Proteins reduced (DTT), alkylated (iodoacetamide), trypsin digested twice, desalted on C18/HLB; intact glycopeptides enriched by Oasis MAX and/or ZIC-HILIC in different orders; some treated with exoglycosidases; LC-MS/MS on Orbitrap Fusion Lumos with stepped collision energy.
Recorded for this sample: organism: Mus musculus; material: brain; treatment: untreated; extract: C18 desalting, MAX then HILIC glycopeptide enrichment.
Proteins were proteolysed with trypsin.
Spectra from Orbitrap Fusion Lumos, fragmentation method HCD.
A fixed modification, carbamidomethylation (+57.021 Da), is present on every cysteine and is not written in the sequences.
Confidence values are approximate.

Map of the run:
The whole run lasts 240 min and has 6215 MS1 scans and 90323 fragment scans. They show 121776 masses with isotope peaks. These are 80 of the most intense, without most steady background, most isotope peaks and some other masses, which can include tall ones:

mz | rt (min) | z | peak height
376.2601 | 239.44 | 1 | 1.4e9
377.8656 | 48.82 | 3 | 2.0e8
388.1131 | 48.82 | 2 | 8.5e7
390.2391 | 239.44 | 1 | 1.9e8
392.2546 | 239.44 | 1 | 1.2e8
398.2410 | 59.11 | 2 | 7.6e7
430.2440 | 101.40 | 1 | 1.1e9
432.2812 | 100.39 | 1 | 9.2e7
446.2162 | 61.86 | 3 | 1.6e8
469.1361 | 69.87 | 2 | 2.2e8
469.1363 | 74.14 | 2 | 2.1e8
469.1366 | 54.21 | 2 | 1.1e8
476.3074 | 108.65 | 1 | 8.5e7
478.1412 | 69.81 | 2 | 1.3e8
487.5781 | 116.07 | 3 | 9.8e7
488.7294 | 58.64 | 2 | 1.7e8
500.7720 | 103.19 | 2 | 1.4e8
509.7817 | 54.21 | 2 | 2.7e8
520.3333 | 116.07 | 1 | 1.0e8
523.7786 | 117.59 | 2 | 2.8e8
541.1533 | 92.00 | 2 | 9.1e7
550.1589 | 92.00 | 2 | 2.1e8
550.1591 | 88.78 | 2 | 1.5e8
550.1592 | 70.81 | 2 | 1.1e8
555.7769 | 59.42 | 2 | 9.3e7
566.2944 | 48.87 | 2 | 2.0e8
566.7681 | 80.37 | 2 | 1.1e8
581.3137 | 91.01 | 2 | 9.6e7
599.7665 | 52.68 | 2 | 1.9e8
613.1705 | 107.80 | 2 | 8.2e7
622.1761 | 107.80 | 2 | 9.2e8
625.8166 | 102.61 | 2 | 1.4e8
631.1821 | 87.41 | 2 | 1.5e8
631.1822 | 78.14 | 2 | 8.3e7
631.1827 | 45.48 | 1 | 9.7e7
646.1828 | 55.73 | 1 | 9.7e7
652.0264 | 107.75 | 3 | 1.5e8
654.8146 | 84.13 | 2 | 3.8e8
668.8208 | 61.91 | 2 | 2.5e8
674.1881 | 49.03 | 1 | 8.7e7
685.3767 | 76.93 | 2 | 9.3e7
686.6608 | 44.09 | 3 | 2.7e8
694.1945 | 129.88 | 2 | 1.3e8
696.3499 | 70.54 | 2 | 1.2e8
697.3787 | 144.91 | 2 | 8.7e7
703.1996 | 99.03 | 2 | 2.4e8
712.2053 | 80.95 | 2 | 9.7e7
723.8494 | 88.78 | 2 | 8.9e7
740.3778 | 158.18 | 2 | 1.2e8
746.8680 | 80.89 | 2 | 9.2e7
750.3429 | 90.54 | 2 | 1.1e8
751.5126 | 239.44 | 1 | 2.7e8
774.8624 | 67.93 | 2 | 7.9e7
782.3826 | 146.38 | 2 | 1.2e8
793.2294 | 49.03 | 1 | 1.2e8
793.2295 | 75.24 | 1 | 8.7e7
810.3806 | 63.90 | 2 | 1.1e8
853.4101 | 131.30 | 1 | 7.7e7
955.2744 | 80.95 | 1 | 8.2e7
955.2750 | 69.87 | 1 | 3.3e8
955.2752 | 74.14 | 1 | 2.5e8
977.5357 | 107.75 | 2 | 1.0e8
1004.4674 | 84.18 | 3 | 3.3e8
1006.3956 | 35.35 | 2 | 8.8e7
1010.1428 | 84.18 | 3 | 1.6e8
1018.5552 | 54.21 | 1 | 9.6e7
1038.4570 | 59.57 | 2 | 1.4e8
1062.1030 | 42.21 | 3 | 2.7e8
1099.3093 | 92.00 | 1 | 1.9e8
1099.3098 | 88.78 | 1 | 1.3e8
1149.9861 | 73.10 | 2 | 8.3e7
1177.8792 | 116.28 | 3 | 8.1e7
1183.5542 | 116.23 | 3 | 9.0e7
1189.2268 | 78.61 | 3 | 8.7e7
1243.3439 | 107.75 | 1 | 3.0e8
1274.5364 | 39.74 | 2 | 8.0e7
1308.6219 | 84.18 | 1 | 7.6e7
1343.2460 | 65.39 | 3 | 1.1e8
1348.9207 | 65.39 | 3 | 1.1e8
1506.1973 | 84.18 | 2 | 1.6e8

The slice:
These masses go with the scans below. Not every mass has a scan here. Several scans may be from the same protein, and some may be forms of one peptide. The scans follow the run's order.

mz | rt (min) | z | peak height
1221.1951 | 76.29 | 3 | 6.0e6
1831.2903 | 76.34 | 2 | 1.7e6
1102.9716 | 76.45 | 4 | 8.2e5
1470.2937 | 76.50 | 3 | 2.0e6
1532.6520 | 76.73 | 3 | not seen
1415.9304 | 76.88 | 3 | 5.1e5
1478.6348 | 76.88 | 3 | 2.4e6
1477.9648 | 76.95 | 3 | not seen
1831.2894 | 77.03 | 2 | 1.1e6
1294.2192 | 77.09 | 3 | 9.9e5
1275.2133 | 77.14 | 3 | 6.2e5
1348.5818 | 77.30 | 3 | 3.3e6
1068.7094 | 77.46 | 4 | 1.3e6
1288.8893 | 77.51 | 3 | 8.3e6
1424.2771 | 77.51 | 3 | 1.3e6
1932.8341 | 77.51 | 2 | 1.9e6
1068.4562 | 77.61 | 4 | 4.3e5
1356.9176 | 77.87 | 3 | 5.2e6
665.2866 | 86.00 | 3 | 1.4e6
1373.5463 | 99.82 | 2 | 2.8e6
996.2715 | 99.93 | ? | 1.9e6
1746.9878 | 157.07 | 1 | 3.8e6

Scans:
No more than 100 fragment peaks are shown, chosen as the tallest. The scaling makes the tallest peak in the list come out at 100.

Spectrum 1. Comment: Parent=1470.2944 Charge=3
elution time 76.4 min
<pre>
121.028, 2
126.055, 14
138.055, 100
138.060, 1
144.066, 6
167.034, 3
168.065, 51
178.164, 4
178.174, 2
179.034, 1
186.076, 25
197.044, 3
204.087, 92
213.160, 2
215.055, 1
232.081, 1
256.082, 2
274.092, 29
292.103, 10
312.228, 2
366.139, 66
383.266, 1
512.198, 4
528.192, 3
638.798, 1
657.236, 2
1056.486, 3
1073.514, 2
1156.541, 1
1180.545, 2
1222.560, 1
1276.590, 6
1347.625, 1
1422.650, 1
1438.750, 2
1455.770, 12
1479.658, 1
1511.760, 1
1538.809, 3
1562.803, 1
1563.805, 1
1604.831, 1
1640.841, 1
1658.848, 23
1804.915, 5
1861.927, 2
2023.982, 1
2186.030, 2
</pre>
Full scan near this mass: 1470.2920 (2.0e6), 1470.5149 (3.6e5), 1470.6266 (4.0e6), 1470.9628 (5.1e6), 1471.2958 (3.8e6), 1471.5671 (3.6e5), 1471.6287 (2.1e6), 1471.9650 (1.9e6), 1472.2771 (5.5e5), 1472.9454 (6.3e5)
Candidates:
1. VLVAPPSEEANTTK plus an N-glycan near 2953 Da; its composition is open - 0.90
Annotated peaks:
mz,ion
138.06,ox HexNAc fragment
144.07,ox HexNAc fragment
168.07,ox HexNAc-2H2O
186.08,ox HexNAc-H2O
204.09,ox HexNAc
213.16,b2
312.23,b3
366.14,ox HexHexNAc
383.27,b4
512.20,ox HexHexNAcFuc
528.19,ox Hex2HexNAc
1056.49,y10-NH3
1073.51,y10
1455.77,Y0
1658.85,Y1
1804.92,Y1+Fuc
1861.93,Y2
2023.98,Y3
2186.03,Y4

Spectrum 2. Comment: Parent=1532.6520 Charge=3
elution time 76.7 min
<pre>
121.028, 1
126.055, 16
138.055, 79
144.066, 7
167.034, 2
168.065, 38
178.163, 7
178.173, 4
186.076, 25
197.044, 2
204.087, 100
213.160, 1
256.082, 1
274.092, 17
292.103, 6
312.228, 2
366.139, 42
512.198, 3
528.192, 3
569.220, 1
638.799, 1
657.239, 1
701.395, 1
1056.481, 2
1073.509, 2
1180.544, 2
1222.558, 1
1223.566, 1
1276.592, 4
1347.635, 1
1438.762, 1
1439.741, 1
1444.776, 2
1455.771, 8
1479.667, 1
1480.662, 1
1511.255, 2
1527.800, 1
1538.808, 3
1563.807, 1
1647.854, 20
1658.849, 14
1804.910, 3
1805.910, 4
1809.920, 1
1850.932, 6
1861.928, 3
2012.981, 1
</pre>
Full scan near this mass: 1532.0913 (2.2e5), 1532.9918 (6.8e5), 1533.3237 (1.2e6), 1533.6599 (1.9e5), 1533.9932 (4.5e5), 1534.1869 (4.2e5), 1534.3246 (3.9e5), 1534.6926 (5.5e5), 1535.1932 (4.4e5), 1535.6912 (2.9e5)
Candidates:
1. VLVAPPSEEANTTK carrying about 3139 Da of N-glycan of unsettled composition, taking the precursor as the M+1 isotope peak - 0.90
Annotated peaks:
mz,ion
138.06,ox HexNAc fragment
144.07,ox HexNAc fragment
168.07,ox HexNAc-2H2O
186.08,ox HexNAc-H2O
204.09,ox HexNAc
213.16,b2
274.09,ox NeuAc-H2O
292.10,ox NeuAc
312.23,b3
366.14,ox HexHexNAc
512.20,ox HexHexNAcFuc
528.19,ox Hex2HexNAc
657.24,ox HexHexNAcNeuAc
1056.48,y10-NH3
1073.51,y10
1455.77,Y0
1658.85,Y1
1804.91,Y1+Fuc
1805.91,Y1+Fuc iso1
1861.93,Y2

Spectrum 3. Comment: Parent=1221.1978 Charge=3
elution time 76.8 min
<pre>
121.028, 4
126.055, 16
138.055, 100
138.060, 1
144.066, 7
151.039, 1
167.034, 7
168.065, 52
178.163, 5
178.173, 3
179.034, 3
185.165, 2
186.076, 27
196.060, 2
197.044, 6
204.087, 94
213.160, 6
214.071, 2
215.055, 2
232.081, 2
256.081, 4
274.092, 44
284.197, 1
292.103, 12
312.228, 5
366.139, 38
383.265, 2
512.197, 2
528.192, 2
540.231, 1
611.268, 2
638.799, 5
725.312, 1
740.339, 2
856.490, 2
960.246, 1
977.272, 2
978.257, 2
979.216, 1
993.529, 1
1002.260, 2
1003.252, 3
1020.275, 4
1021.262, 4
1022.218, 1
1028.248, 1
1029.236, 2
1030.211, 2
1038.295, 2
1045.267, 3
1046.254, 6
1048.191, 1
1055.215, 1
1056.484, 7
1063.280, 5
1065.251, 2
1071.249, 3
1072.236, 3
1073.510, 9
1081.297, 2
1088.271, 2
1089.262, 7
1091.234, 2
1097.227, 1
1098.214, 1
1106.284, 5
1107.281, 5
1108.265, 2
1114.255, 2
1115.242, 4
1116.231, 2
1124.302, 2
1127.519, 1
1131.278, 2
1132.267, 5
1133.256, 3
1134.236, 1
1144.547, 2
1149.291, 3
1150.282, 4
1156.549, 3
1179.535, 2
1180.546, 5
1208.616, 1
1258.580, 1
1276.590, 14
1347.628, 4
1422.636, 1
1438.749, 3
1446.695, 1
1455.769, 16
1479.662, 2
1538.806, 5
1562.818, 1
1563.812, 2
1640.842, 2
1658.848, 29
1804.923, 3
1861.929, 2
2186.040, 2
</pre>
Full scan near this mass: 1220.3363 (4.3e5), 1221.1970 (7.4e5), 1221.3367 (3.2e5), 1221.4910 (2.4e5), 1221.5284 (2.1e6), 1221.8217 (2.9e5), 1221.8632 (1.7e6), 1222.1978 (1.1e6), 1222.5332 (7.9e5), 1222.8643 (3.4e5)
Candidates:
1. VLVAPPSEEANTTK carrying about 2206 Da of N-glycan of unsettled composition - 0.90
Annotated peaks:
mz,ion
138.06,ox HexNAc fragment
144.07,ox HexNAc fragment
168.07,ox HexNAc-2H2O
185.17,a2
186.08,ox HexNAc-H2O
204.09,ox HexNAc
213.16,b2
274.09,ox NeuAc-H2O
284.20,LVA internal
292.10,ox NeuAc
312.23,b3
366.14,ox HexHexNAc
383.27,b4
512.20,ox HexHexNAcFuc
528.19,ox Hex2HexNAc
540.23,PPSEE internal
611.27,PPSEEA internal
993.53,b10
1056.48,y10-NH3
1073.51,y10
1127.52,y11-NH3
1144.55,y11
1208.62,b12
1455.77,Y0
1658.85,Y1
1861.93,Y2
2186.04,Y4

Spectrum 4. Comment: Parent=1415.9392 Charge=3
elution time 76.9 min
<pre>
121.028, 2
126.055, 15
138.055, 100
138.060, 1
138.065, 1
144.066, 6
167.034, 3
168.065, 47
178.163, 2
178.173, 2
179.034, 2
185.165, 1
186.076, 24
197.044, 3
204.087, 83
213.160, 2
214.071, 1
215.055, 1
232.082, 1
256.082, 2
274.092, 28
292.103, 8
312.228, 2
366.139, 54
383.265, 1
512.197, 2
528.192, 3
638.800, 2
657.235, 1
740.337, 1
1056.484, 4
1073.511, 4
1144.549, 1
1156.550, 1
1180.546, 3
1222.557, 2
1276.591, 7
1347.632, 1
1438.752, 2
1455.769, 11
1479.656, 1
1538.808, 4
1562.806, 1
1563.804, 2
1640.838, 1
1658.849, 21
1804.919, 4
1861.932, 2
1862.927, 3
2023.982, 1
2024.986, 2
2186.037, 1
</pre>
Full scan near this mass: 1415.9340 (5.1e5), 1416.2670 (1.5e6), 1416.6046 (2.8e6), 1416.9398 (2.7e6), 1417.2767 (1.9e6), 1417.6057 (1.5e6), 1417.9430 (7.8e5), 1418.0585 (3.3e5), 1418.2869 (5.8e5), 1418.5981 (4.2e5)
Candidates:
1. VLVAPPSEEANTTK carrying about 2790 Da of N-glycan of unsettled composition - 0.90
Annotated peaks:
mz,ion
138.06,ox HexNAc fragment
144.07,ox HexNAc fragment
168.07,ox HexNAc-2H2O
185.17,a2
186.08,ox HexNAc-H2O
204.09,ox HexNAc
213.16,b2
274.09,ox NeuAc-H2O
292.10,ox NeuAc
312.23,b3
366.14,ox HexHexNAc
383.27,b4
512.20,ox HexHexNAcFuc
528.19,ox Hex2HexNAc
657.24,ox HexHexNAcNeuAc
1056.48,y10-NH3
1073.51,y10
1144.55,y11
1455.77,Y0
1658.85,Y1
1804.92,Y1+Fuc
1861.93,Y2
1862.93,Y2 iso1
2023.98,Y3
2024.99,Y3 iso1
2186.04,Y4

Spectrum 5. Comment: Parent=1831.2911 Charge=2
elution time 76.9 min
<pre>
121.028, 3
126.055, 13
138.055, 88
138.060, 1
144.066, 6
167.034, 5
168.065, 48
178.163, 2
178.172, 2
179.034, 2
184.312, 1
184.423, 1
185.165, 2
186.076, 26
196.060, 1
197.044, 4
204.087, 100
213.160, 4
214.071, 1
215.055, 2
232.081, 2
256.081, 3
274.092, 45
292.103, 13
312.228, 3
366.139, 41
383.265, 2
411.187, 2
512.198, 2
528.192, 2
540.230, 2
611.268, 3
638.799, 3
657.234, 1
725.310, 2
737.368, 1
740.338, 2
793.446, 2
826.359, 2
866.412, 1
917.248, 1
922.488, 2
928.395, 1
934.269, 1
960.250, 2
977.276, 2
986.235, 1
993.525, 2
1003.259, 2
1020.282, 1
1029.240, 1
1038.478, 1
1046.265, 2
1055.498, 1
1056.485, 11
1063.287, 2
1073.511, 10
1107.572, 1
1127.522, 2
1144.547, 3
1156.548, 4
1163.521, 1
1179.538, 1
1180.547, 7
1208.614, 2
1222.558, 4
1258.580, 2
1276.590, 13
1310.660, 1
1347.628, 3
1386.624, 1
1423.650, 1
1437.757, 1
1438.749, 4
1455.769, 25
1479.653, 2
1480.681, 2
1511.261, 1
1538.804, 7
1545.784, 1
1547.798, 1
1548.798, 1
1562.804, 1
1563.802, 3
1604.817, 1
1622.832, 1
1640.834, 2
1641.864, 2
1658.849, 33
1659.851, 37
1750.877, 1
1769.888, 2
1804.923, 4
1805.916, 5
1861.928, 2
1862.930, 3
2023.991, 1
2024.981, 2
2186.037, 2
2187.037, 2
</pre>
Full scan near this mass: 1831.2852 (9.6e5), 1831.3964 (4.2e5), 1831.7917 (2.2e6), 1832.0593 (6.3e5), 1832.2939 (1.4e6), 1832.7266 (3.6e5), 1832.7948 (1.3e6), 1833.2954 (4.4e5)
Candidates:
1. VLVAPPSEEANTTK plus an N-glycan near 2206 Da; its composition is open - 0.90
Annotated peaks:
mz,ion
138.06,ox HexNAc fragment
144.07,ox HexNAc fragment
168.07,ox HexNAc-2H2O
185.17,a2
186.08,ox HexNAc-H2O
204.09,ox HexNAc
213.16,b2
274.09,ox NeuAc-H2O
292.10,ox NeuAc
312.23,b3
366.14,ox HexHexNAc
383.27,b4
411.19,PPSE internal
512.20,ox HexHexNAcFuc
528.19,ox Hex2HexNAc
540.23,PPSEE internal
611.27,PPSEEA internal
657.23,ox HexHexNAcNeuAc
793.45,b8
922.49,b9
993.53,b10
1055.50,y10-H2O
1056.49,y10-NH3
1073.51,y10
1107.57,b11
1127.52,y11-NH3
1144.55,y11
1208.61,b12
1455.77,Y0
1658.85,Y1
1659.85,Y1 iso1
1861.93,Y2
1862.93,Y2 iso1
2023.99,Y3
2024.98,Y3 iso1
2186.04,Y4
2187.04,Y4 iso1

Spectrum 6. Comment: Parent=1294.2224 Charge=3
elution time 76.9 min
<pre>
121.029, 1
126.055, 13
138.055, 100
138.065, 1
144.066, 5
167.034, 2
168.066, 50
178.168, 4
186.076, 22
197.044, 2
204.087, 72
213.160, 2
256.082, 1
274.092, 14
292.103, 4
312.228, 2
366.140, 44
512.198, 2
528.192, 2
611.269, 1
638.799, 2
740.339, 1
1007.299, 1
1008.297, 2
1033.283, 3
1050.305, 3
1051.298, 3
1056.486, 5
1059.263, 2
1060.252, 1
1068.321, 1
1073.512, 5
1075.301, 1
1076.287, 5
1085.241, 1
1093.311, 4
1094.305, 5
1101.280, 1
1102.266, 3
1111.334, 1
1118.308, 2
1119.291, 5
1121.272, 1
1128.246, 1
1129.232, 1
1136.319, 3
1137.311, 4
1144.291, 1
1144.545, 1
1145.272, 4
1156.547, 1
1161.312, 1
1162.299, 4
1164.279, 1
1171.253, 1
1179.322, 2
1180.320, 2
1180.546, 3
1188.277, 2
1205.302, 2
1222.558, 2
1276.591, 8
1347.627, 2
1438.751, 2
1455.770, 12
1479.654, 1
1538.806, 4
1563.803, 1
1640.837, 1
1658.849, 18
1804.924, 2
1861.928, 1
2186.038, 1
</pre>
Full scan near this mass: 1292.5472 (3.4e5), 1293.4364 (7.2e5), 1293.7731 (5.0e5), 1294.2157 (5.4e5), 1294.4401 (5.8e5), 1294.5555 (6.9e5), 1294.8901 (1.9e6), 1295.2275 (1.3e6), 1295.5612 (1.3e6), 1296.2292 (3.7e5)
Candidates:
1. VLVAPPSEEAN[Glycan:HexNAc5Hex6Fuc1NeuAc1]TTK - 0.90
Annotated peaks:
mz,ion
138.06,ox HexNAc fragment
144.07,ox HexNAc fragment
168.07,ox HexNAc-2H2O
186.08,ox HexNAc-H2O
204.09,ox HexNAc
213.16,b2
274.09,ox NeuAc-H2O
292.10,ox NeuAc
312.23,b3
366.14,ox HexHexNAc
512.20,ox HexHexNAcFuc
528.19,ox Hex2HexNAc
611.27,PPSEEA internal
1056.49,y10-NH3
1073.51,y10
1144.55,y11
1455.77,Y0
1658.85,Y1
1804.92,Y1+Fuc
1861.93,Y2
2186.04,Y4

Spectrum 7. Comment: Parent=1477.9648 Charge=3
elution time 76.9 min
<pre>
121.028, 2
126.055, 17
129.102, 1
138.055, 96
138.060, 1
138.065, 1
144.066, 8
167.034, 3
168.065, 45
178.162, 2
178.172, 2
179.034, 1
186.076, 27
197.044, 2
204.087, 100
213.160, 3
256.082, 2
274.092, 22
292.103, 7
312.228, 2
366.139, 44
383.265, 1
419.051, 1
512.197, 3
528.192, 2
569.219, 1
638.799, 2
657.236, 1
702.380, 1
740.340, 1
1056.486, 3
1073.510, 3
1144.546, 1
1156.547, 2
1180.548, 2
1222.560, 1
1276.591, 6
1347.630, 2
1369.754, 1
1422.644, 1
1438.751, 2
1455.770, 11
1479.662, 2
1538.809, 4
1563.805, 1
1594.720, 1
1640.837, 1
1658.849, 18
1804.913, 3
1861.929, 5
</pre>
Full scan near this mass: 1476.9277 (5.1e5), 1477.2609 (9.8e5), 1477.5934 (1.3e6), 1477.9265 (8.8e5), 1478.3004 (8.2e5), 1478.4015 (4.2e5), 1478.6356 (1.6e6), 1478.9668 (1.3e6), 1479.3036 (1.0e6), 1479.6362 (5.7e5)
Candidates:
1. VLVAPPSEEANTTK with an N-glycan of about 2976 Da, composition not settled - 0.90
Annotated peaks:
mz,ion
129.10,y1-H2O
138.06,ox HexNAc fragment
144.07,ox HexNAc fragment
168.07,ox HexNAc-2H2O
186.08,ox HexNAc-H2O
204.09,ox HexNAc
213.16,b2
274.09,ox NeuAc-H2O
292.10,ox NeuAc
312.23,b3
366.14,ox HexHexNAc
383.27,b4
528.19,ox Hex2HexNAc
657.24,ox HexHexNAcNeuAc
1056.49,y10-NH3
1073.51,y10
1144.55,y11
1455.77,Y0
1658.85,Y1
1861.93,Y2

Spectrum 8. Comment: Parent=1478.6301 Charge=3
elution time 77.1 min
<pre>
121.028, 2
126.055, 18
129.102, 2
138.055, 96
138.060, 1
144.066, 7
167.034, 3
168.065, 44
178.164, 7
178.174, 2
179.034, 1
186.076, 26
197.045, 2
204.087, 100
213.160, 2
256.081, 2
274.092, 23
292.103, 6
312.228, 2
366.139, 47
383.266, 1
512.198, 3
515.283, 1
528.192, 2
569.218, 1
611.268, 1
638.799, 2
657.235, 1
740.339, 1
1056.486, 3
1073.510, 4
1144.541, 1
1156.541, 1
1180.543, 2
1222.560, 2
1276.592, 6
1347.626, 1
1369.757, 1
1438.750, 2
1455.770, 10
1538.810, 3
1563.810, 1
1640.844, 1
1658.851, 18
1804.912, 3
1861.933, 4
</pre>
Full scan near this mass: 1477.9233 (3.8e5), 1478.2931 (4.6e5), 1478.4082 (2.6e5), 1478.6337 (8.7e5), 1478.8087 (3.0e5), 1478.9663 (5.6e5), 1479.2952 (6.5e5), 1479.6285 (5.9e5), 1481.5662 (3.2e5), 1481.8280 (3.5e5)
Candidates:
1. VLVAPPSEEANTTK with an N-glycan of about 2977 Da, composition not settled, taking the precursor as the M+1 isotope peak - 0.90
Annotated peaks:
mz,ion
129.10,y1-H2O
138.06,ox HexNAc fragment
144.07,ox HexNAc fragment
168.07,ox HexNAc-2H2O
186.08,ox HexNAc-H2O
204.09,ox HexNAc
213.16,b2
274.09,ox NeuAc-H2O
292.10,ox NeuAc
312.23,b3
366.14,ox HexHexNAc
383.27,b4
512.20,ox HexHexNAcFuc
528.19,ox Hex2HexNAc
611.27,PPSEEA internal
657.24,ox HexHexNAcNeuAc
1056.49,y10-NH3
1073.51,y10
1144.54,y11
1455.77,Y0
1658.85,Y1
1804.91,Y1+Fuc
1861.93,Y2

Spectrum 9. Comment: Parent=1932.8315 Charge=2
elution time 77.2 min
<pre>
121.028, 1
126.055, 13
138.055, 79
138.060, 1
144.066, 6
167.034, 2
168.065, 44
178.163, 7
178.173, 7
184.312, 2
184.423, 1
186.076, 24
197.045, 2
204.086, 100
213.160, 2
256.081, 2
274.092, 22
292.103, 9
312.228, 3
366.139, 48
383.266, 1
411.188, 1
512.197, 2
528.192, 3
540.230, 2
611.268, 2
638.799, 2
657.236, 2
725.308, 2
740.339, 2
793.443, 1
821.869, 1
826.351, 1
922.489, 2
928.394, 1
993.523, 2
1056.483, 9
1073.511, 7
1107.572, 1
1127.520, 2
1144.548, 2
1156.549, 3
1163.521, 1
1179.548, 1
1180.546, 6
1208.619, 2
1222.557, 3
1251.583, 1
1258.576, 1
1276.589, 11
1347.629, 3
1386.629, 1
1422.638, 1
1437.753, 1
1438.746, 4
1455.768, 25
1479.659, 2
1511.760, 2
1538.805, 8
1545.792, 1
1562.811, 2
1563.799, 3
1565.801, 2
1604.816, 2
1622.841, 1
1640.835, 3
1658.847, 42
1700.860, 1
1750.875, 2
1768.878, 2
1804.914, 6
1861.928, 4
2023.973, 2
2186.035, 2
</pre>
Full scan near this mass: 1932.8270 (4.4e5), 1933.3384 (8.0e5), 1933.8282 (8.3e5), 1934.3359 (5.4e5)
Candidates:
1. VLVAPPSEEANTTK plus an N-glycan near 2409 Da; its composition is open - 0.90
Annotated peaks:
mz,ion
138.06,ox HexNAc fragment
144.07,ox HexNAc fragment
168.07,ox HexNAc-2H2O
186.08,ox HexNAc-H2O
204.09,ox HexNAc
213.16,b2
274.09,ox NeuAc-H2O
292.10,ox NeuAc
312.23,b3
366.14,ox HexHexNAc
383.27,b4
411.19,PPSE internal
512.20,ox HexHexNAcFuc
528.19,ox Hex2HexNAc
540.23,PPSEE internal
611.27,PPSEEA internal
657.24,ox HexHexNAcNeuAc
793.44,b8
922.49,b9
993.52,b10
1056.48,y10-NH3
1073.51,y10
1107.57,b11
1127.52,y11-NH3
1144.55,y11
1208.62,b12
1455.77,Y0
1658.85,Y1
1804.91,Y1+Fuc
1861.93,Y2
2023.97,Y3
2186.04,Y4

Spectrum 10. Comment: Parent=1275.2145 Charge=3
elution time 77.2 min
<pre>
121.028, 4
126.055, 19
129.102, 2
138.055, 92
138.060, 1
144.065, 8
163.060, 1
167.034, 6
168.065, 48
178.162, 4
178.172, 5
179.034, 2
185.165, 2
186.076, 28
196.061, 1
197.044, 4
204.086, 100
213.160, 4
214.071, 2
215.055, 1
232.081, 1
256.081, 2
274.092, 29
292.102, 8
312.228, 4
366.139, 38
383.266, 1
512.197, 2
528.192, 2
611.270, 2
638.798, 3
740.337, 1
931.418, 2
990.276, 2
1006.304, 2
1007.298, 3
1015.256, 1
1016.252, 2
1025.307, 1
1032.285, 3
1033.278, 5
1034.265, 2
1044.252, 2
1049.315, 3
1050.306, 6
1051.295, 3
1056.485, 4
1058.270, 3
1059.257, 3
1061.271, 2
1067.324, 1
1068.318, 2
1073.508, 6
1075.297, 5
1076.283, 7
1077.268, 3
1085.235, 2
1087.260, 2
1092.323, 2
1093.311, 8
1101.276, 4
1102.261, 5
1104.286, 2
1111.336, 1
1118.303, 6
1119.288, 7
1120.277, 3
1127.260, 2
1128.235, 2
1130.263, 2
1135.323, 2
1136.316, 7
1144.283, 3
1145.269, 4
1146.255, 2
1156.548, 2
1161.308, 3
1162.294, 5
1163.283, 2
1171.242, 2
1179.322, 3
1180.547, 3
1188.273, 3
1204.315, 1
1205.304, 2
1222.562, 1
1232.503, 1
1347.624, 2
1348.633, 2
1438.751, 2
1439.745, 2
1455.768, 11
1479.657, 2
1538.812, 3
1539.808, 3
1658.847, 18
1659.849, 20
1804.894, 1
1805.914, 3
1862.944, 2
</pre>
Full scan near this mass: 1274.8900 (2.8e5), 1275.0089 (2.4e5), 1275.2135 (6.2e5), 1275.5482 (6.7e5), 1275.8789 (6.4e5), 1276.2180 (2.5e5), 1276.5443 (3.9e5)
Candidates:
1. VLVAPPSEEANTTK carrying about 2368 Da of N-glycan of unsettled composition - 0.90
Annotated peaks:
mz,ion
129.10,y1-H2O
138.06,ox HexNAc fragment
144.07,ox HexNAc fragment
168.07,ox HexNAc-2H2O
185.17,a2
186.08,ox HexNAc-H2O
204.09,ox HexNAc
213.16,b2
274.09,ox NeuAc-H2O
292.10,ox NeuAc
312.23,b3
366.14,ox HexHexNAc
383.27,b4
512.20,ox HexHexNAcFuc
528.19,ox Hex2HexNAc
611.27,PPSEEA internal
1056.49,y10-NH3
1073.51,y10
1455.77,Y0
1658.85,Y1
1659.85,Y1 iso1
1804.89,Y1+Fuc

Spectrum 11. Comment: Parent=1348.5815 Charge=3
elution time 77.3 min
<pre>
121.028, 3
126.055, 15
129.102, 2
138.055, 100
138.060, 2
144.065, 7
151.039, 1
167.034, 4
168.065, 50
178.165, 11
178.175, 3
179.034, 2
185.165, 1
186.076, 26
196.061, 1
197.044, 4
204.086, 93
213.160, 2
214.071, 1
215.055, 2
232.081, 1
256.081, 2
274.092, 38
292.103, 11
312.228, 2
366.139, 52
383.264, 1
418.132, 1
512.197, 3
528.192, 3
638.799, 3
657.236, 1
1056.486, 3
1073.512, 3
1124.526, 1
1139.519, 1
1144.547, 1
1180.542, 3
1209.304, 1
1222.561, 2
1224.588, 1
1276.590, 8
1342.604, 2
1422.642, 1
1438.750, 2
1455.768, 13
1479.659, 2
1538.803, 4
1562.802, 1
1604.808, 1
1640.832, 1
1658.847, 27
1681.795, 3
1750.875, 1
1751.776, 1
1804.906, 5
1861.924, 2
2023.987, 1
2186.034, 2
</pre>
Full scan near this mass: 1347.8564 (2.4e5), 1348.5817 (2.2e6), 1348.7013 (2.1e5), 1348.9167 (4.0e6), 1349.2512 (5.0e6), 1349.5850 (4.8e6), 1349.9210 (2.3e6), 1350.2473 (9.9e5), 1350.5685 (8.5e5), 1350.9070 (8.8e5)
Candidates:
1. VLVAPPSEEANTTK carrying about 2588 Da of N-glycan of unsettled composition - 0.90
Annotated peaks:
mz,ion
129.10,y1-H2O
138.06,ox HexNAc fragment
144.07,ox HexNAc fragment
168.07,ox HexNAc-2H2O
185.17,a2
186.08,ox HexNAc-H2O
204.09,ox HexNAc
213.16,b2
312.23,b3
366.14,ox HexHexNAc
383.26,b4
512.20,ox HexHexNAcFuc
528.19,ox Hex2HexNAc
1056.49,y10-NH3
1073.51,y10
1144.55,y11
1455.77,Y0
1658.85,Y1
1804.91,Y1+Fuc
1861.92,Y2
2023.99,Y3
2186.03,Y4

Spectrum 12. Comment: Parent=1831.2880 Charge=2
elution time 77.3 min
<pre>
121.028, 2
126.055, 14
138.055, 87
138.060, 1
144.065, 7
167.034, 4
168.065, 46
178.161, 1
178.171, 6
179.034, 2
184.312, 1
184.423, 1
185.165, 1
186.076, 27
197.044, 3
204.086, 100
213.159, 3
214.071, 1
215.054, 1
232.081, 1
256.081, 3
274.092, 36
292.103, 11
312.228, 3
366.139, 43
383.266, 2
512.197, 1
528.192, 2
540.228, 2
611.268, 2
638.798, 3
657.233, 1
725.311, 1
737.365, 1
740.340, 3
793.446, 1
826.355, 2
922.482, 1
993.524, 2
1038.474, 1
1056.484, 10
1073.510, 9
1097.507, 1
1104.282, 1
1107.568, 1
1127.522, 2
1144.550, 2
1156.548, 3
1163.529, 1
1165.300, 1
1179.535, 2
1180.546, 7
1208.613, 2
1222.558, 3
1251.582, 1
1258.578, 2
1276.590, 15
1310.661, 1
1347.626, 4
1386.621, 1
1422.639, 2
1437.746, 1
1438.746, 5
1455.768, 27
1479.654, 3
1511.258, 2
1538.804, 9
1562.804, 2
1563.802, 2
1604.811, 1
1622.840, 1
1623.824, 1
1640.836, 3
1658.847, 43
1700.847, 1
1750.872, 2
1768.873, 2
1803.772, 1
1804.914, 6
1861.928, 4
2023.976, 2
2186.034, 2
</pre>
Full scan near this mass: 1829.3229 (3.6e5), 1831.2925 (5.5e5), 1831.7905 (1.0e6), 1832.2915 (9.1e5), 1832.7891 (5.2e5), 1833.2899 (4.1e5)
Candidates:
1. VLVAPPSEEANTTK plus an N-glycan near 2206 Da; its composition is open - 0.90
Annotated peaks:
mz,ion
138.06,ox HexNAc fragment
144.07,ox HexNAc fragment
168.07,ox HexNAc-2H2O
185.17,a2
186.08,ox HexNAc-H2O
204.09,ox HexNAc
213.16,b2
274.09,ox NeuAc-H2O
292.10,ox NeuAc
312.23,b3
366.14,ox HexHexNAc
383.27,b4
512.20,ox HexHexNAcFuc
528.19,ox Hex2HexNAc
540.23,PPSEE internal
611.27,PPSEEA internal
657.23,ox HexHexNAcNeuAc
793.45,b8
922.48,b9
993.52,b10
1056.48,y10-NH3
1073.51,y10
1107.57,b11
1127.52,y11-NH3
1144.55,y11
1208.61,b12
1455.77,Y0
1658.85,Y1
1804.91,Y1+Fuc
1861.93,Y2
2023.98,Y3
2186.03,Y4

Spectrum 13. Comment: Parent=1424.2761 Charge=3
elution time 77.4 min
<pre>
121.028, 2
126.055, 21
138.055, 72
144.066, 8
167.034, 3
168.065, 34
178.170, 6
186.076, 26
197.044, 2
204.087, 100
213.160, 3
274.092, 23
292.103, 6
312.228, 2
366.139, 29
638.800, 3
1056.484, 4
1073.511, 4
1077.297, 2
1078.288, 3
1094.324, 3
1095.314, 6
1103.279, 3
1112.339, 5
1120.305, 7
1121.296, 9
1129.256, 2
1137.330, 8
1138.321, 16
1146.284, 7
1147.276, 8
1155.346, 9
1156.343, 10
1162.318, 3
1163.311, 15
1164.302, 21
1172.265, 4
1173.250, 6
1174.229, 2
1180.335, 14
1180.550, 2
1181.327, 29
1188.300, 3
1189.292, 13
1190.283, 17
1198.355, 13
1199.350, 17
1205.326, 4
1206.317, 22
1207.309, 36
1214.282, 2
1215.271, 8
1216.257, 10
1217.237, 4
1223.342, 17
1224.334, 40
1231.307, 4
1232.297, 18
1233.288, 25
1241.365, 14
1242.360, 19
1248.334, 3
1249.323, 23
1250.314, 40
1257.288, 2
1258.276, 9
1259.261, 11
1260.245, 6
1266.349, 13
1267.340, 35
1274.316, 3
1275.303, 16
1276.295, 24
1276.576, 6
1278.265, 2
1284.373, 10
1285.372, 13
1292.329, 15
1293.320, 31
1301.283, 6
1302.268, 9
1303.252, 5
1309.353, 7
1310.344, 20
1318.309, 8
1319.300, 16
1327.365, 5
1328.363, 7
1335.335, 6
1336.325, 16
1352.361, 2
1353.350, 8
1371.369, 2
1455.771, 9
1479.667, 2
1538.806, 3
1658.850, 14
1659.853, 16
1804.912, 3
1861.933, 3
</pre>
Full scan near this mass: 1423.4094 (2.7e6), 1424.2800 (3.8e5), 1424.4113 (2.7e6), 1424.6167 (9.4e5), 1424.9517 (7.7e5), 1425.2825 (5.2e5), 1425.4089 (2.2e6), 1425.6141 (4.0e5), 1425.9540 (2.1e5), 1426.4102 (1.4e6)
Candidates:
1. VLVAPPSEEANTTK with an N-glycan of about 2815 Da, composition not settled - 0.90
Annotated peaks:
mz,ion
138.06,ox HexNAc fragment
144.07,ox HexNAc fragment
168.07,ox HexNAc-2H2O
186.08,ox HexNAc-H2O
204.09,ox HexNAc
213.16,b2
274.09,ox NeuAc-H2O
292.10,ox NeuAc
312.23,b3
366.14,ox HexHexNAc
1056.48,y10-NH3
1073.51,y10
1455.77,Y0
1658.85,Y1
1659.85,Y1 iso1
1804.91,Y1+Fuc
1861.93,Y2

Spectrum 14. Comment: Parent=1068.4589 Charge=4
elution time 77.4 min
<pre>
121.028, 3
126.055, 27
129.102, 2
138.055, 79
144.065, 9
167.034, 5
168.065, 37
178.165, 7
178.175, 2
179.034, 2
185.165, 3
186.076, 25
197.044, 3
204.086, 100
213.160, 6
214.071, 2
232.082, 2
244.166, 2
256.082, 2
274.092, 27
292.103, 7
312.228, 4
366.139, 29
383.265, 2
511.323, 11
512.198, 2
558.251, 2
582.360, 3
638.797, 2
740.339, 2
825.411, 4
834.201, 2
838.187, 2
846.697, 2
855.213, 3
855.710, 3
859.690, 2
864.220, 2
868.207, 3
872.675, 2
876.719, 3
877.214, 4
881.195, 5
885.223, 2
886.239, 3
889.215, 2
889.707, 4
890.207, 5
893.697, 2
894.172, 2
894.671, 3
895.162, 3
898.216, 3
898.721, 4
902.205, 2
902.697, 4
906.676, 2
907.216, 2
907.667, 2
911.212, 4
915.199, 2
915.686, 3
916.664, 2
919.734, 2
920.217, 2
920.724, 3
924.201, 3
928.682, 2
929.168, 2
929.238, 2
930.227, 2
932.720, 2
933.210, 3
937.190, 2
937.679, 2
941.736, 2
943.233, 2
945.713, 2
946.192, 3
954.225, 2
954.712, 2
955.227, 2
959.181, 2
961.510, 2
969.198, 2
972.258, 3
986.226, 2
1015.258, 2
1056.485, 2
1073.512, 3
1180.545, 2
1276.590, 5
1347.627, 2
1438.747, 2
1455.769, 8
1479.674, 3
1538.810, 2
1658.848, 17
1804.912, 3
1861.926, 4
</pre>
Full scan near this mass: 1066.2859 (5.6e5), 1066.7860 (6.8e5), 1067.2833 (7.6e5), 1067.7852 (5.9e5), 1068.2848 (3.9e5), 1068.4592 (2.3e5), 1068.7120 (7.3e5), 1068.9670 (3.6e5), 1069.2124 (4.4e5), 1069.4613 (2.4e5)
Candidates:
1. VLVAPPSEEANTTK, glycosylated (about 2815 Da of glycan, composition uncertain) - 0.90
Annotated peaks:
mz,ion
129.10,y1-H2O
138.06,ox HexNAc fragment
144.07,ox HexNAc fragment
168.07,ox HexNAc-2H2O
185.17,a2
186.08,ox HexNAc-H2O
204.09,ox HexNAc
213.16,b2
274.09,ox NeuAc-H2O
292.10,ox NeuAc
312.23,b3
366.14,ox HexHexNAc
383.27,b4
512.20,ox HexHexNAcFuc
1056.49,y10-NH3
1073.51,y10
1455.77,Y0
1658.85,Y1
1804.91,Y1+Fuc
1861.93,Y2

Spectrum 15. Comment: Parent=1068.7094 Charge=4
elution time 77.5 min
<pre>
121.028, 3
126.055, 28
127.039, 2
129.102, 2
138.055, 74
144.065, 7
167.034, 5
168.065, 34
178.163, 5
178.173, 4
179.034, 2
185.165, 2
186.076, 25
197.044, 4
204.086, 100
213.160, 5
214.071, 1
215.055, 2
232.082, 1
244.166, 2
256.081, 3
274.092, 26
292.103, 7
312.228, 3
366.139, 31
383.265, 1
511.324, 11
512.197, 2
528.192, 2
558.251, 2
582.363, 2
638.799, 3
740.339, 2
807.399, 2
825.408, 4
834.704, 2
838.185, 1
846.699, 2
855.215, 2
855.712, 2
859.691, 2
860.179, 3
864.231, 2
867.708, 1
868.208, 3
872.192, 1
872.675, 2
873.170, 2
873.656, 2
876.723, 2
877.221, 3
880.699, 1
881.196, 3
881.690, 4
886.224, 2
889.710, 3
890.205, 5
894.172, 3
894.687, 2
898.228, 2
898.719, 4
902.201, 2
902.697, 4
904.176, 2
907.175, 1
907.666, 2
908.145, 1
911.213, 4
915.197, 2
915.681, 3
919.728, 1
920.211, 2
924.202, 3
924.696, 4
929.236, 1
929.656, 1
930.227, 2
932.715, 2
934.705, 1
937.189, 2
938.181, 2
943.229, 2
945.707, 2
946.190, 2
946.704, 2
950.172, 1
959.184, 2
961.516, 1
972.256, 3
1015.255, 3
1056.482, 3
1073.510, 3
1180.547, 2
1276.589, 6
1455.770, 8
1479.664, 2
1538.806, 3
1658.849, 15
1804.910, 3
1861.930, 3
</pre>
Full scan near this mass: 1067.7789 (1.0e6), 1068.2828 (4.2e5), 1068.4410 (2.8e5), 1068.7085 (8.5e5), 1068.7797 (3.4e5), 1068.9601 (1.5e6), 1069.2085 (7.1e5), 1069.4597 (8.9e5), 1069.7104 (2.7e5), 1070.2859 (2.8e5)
Candidates:
1. VLVAPPSEEANTTK carrying about 2815 Da of N-glycan of unsettled composition, taking the precursor as the M+1 isotope peak - 0.90
Annotated peaks:
mz,ion
129.10,y1-H2O
138.06,ox HexNAc fragment
144.07,ox HexNAc fragment
168.07,ox HexNAc-2H2O
185.17,a2
186.08,ox HexNAc-H2O
204.09,ox HexNAc
213.16,b2
274.09,ox NeuAc-H2O
292.10,ox NeuAc
312.23,b3
366.14,ox HexHexNAc
383.27,b4
512.20,ox HexHexNAcFuc
528.19,ox Hex2HexNAc
1056.48,y10-NH3
1073.51,y10
1455.77,Y0
1658.85,Y1
1804.91,Y1+Fuc
1861.93,Y2

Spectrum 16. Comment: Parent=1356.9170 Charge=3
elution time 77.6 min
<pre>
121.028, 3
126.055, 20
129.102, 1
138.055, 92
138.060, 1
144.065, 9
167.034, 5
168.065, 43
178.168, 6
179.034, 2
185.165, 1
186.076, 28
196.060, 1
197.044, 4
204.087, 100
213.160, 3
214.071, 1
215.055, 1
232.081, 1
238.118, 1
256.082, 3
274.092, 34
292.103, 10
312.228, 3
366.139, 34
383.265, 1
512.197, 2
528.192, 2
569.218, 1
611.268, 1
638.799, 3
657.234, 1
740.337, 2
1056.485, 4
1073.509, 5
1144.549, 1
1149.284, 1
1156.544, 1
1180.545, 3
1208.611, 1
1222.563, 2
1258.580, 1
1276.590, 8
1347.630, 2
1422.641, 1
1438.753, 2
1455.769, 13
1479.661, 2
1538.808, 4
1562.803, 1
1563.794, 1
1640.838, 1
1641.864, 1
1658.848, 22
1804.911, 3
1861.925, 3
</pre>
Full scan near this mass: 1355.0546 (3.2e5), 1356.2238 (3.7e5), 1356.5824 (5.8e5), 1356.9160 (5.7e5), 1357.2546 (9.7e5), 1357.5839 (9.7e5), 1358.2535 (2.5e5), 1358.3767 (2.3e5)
Candidates:
1. VLVAPPSEEANTTK carrying about 2612 Da of N-glycan of unsettled composition, taking the precursor as the M+1 isotope peak - 0.90
Annotated peaks:
mz,ion
129.10,y1-H2O
138.06,ox HexNAc fragment
144.07,ox HexNAc fragment
168.07,ox HexNAc-2H2O
185.17,a2
186.08,ox HexNAc-H2O
204.09,ox HexNAc
213.16,b2
274.09,ox NeuAc-H2O
292.10,ox NeuAc
312.23,b3
366.14,ox HexHexNAc
383.27,b4
512.20,ox HexHexNAcFuc
528.19,ox Hex2HexNAc
611.27,PPSEEA internal
657.23,ox HexHexNAcNeuAc
1056.49,y10-NH3
1073.51,y10
1144.55,y11
1208.61,b12
1455.77,Y0
1658.85,Y1
1804.91,Y1+Fuc
1861.93,Y2

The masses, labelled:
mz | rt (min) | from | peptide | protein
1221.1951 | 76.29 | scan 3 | VLVAPPSEEANTTK, glycosylated (about 2206 Da of glycan, composition uncertain) | Slc1a2
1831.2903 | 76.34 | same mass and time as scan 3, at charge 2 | VLVAPPSEEANTTK carrying about 2206 Da of N-glycan of unsettled composition | Slc1a2
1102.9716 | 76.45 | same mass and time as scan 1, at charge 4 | VLVAPPSEEANTTK plus an N-glycan near 2953 Da; its composition is open | Slc1a2
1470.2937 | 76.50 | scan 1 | VLVAPPSEEANTTK with an N-glycan of about 2953 Da, composition not settled | Slc1a2
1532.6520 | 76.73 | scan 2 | VLVAPPSEEANTTK carrying about 3139 Da of N-glycan of unsettled composition, taking the precursor as the M+1 isotope peak | Slc1a2
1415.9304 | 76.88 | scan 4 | VLVAPPSEEANTTK with an N-glycan of about 2790 Da, composition not settled | Slc1a2
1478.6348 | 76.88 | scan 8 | VLVAPPSEEANTTK carrying about 2977 Da of N-glycan of unsettled composition, taking the precursor as the M+1 isotope peak | Slc1a2
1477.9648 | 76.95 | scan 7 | VLVAPPSEEANTTK, glycosylated (about 2976 Da of glycan, composition uncertain) | Slc1a2
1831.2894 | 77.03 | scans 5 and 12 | VLVAPPSEEANTTK plus an N-glycan near 2206 Da; its composition is open | Slc1a2
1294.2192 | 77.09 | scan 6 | VLVAPPSEEAN[Glycan:HexNAc5Hex6Fuc1NeuAc1]TTK | Slc1a2
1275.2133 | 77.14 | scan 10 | VLVAPPSEEANTTK with an N-glycan of about 2368 Da, composition not settled | Slc1a2
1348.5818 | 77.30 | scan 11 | VLVAPPSEEANTTK, glycosylated (about 2588 Da of glycan, composition uncertain) | Slc1a2
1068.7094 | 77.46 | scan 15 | VLVAPPSEEANTTK plus an N-glycan near 2815 Da; its composition is open, taking the precursor as the M+1 isotope peak | Slc1a2
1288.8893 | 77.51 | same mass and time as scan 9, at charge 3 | VLVAPPSEEANTTK, glycosylated (about 2409 Da of glycan, composition uncertain) | Slc1a2
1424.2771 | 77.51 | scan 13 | VLVAPPSEEANTTK with an N-glycan of about 2815 Da, composition not settled | Slc1a2
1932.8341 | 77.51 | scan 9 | VLVAPPSEEANTTK carrying about 2409 Da of N-glycan of unsettled composition | Slc1a2
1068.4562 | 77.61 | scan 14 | VLVAPPSEEANTTK plus an N-glycan near 2815 Da; its composition is open | Slc1a2
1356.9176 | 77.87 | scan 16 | VLVAPPSEEANTTK carrying about 2612 Da of N-glycan of unsettled composition, taking the precursor as the M+1 isotope peak | Slc1a2
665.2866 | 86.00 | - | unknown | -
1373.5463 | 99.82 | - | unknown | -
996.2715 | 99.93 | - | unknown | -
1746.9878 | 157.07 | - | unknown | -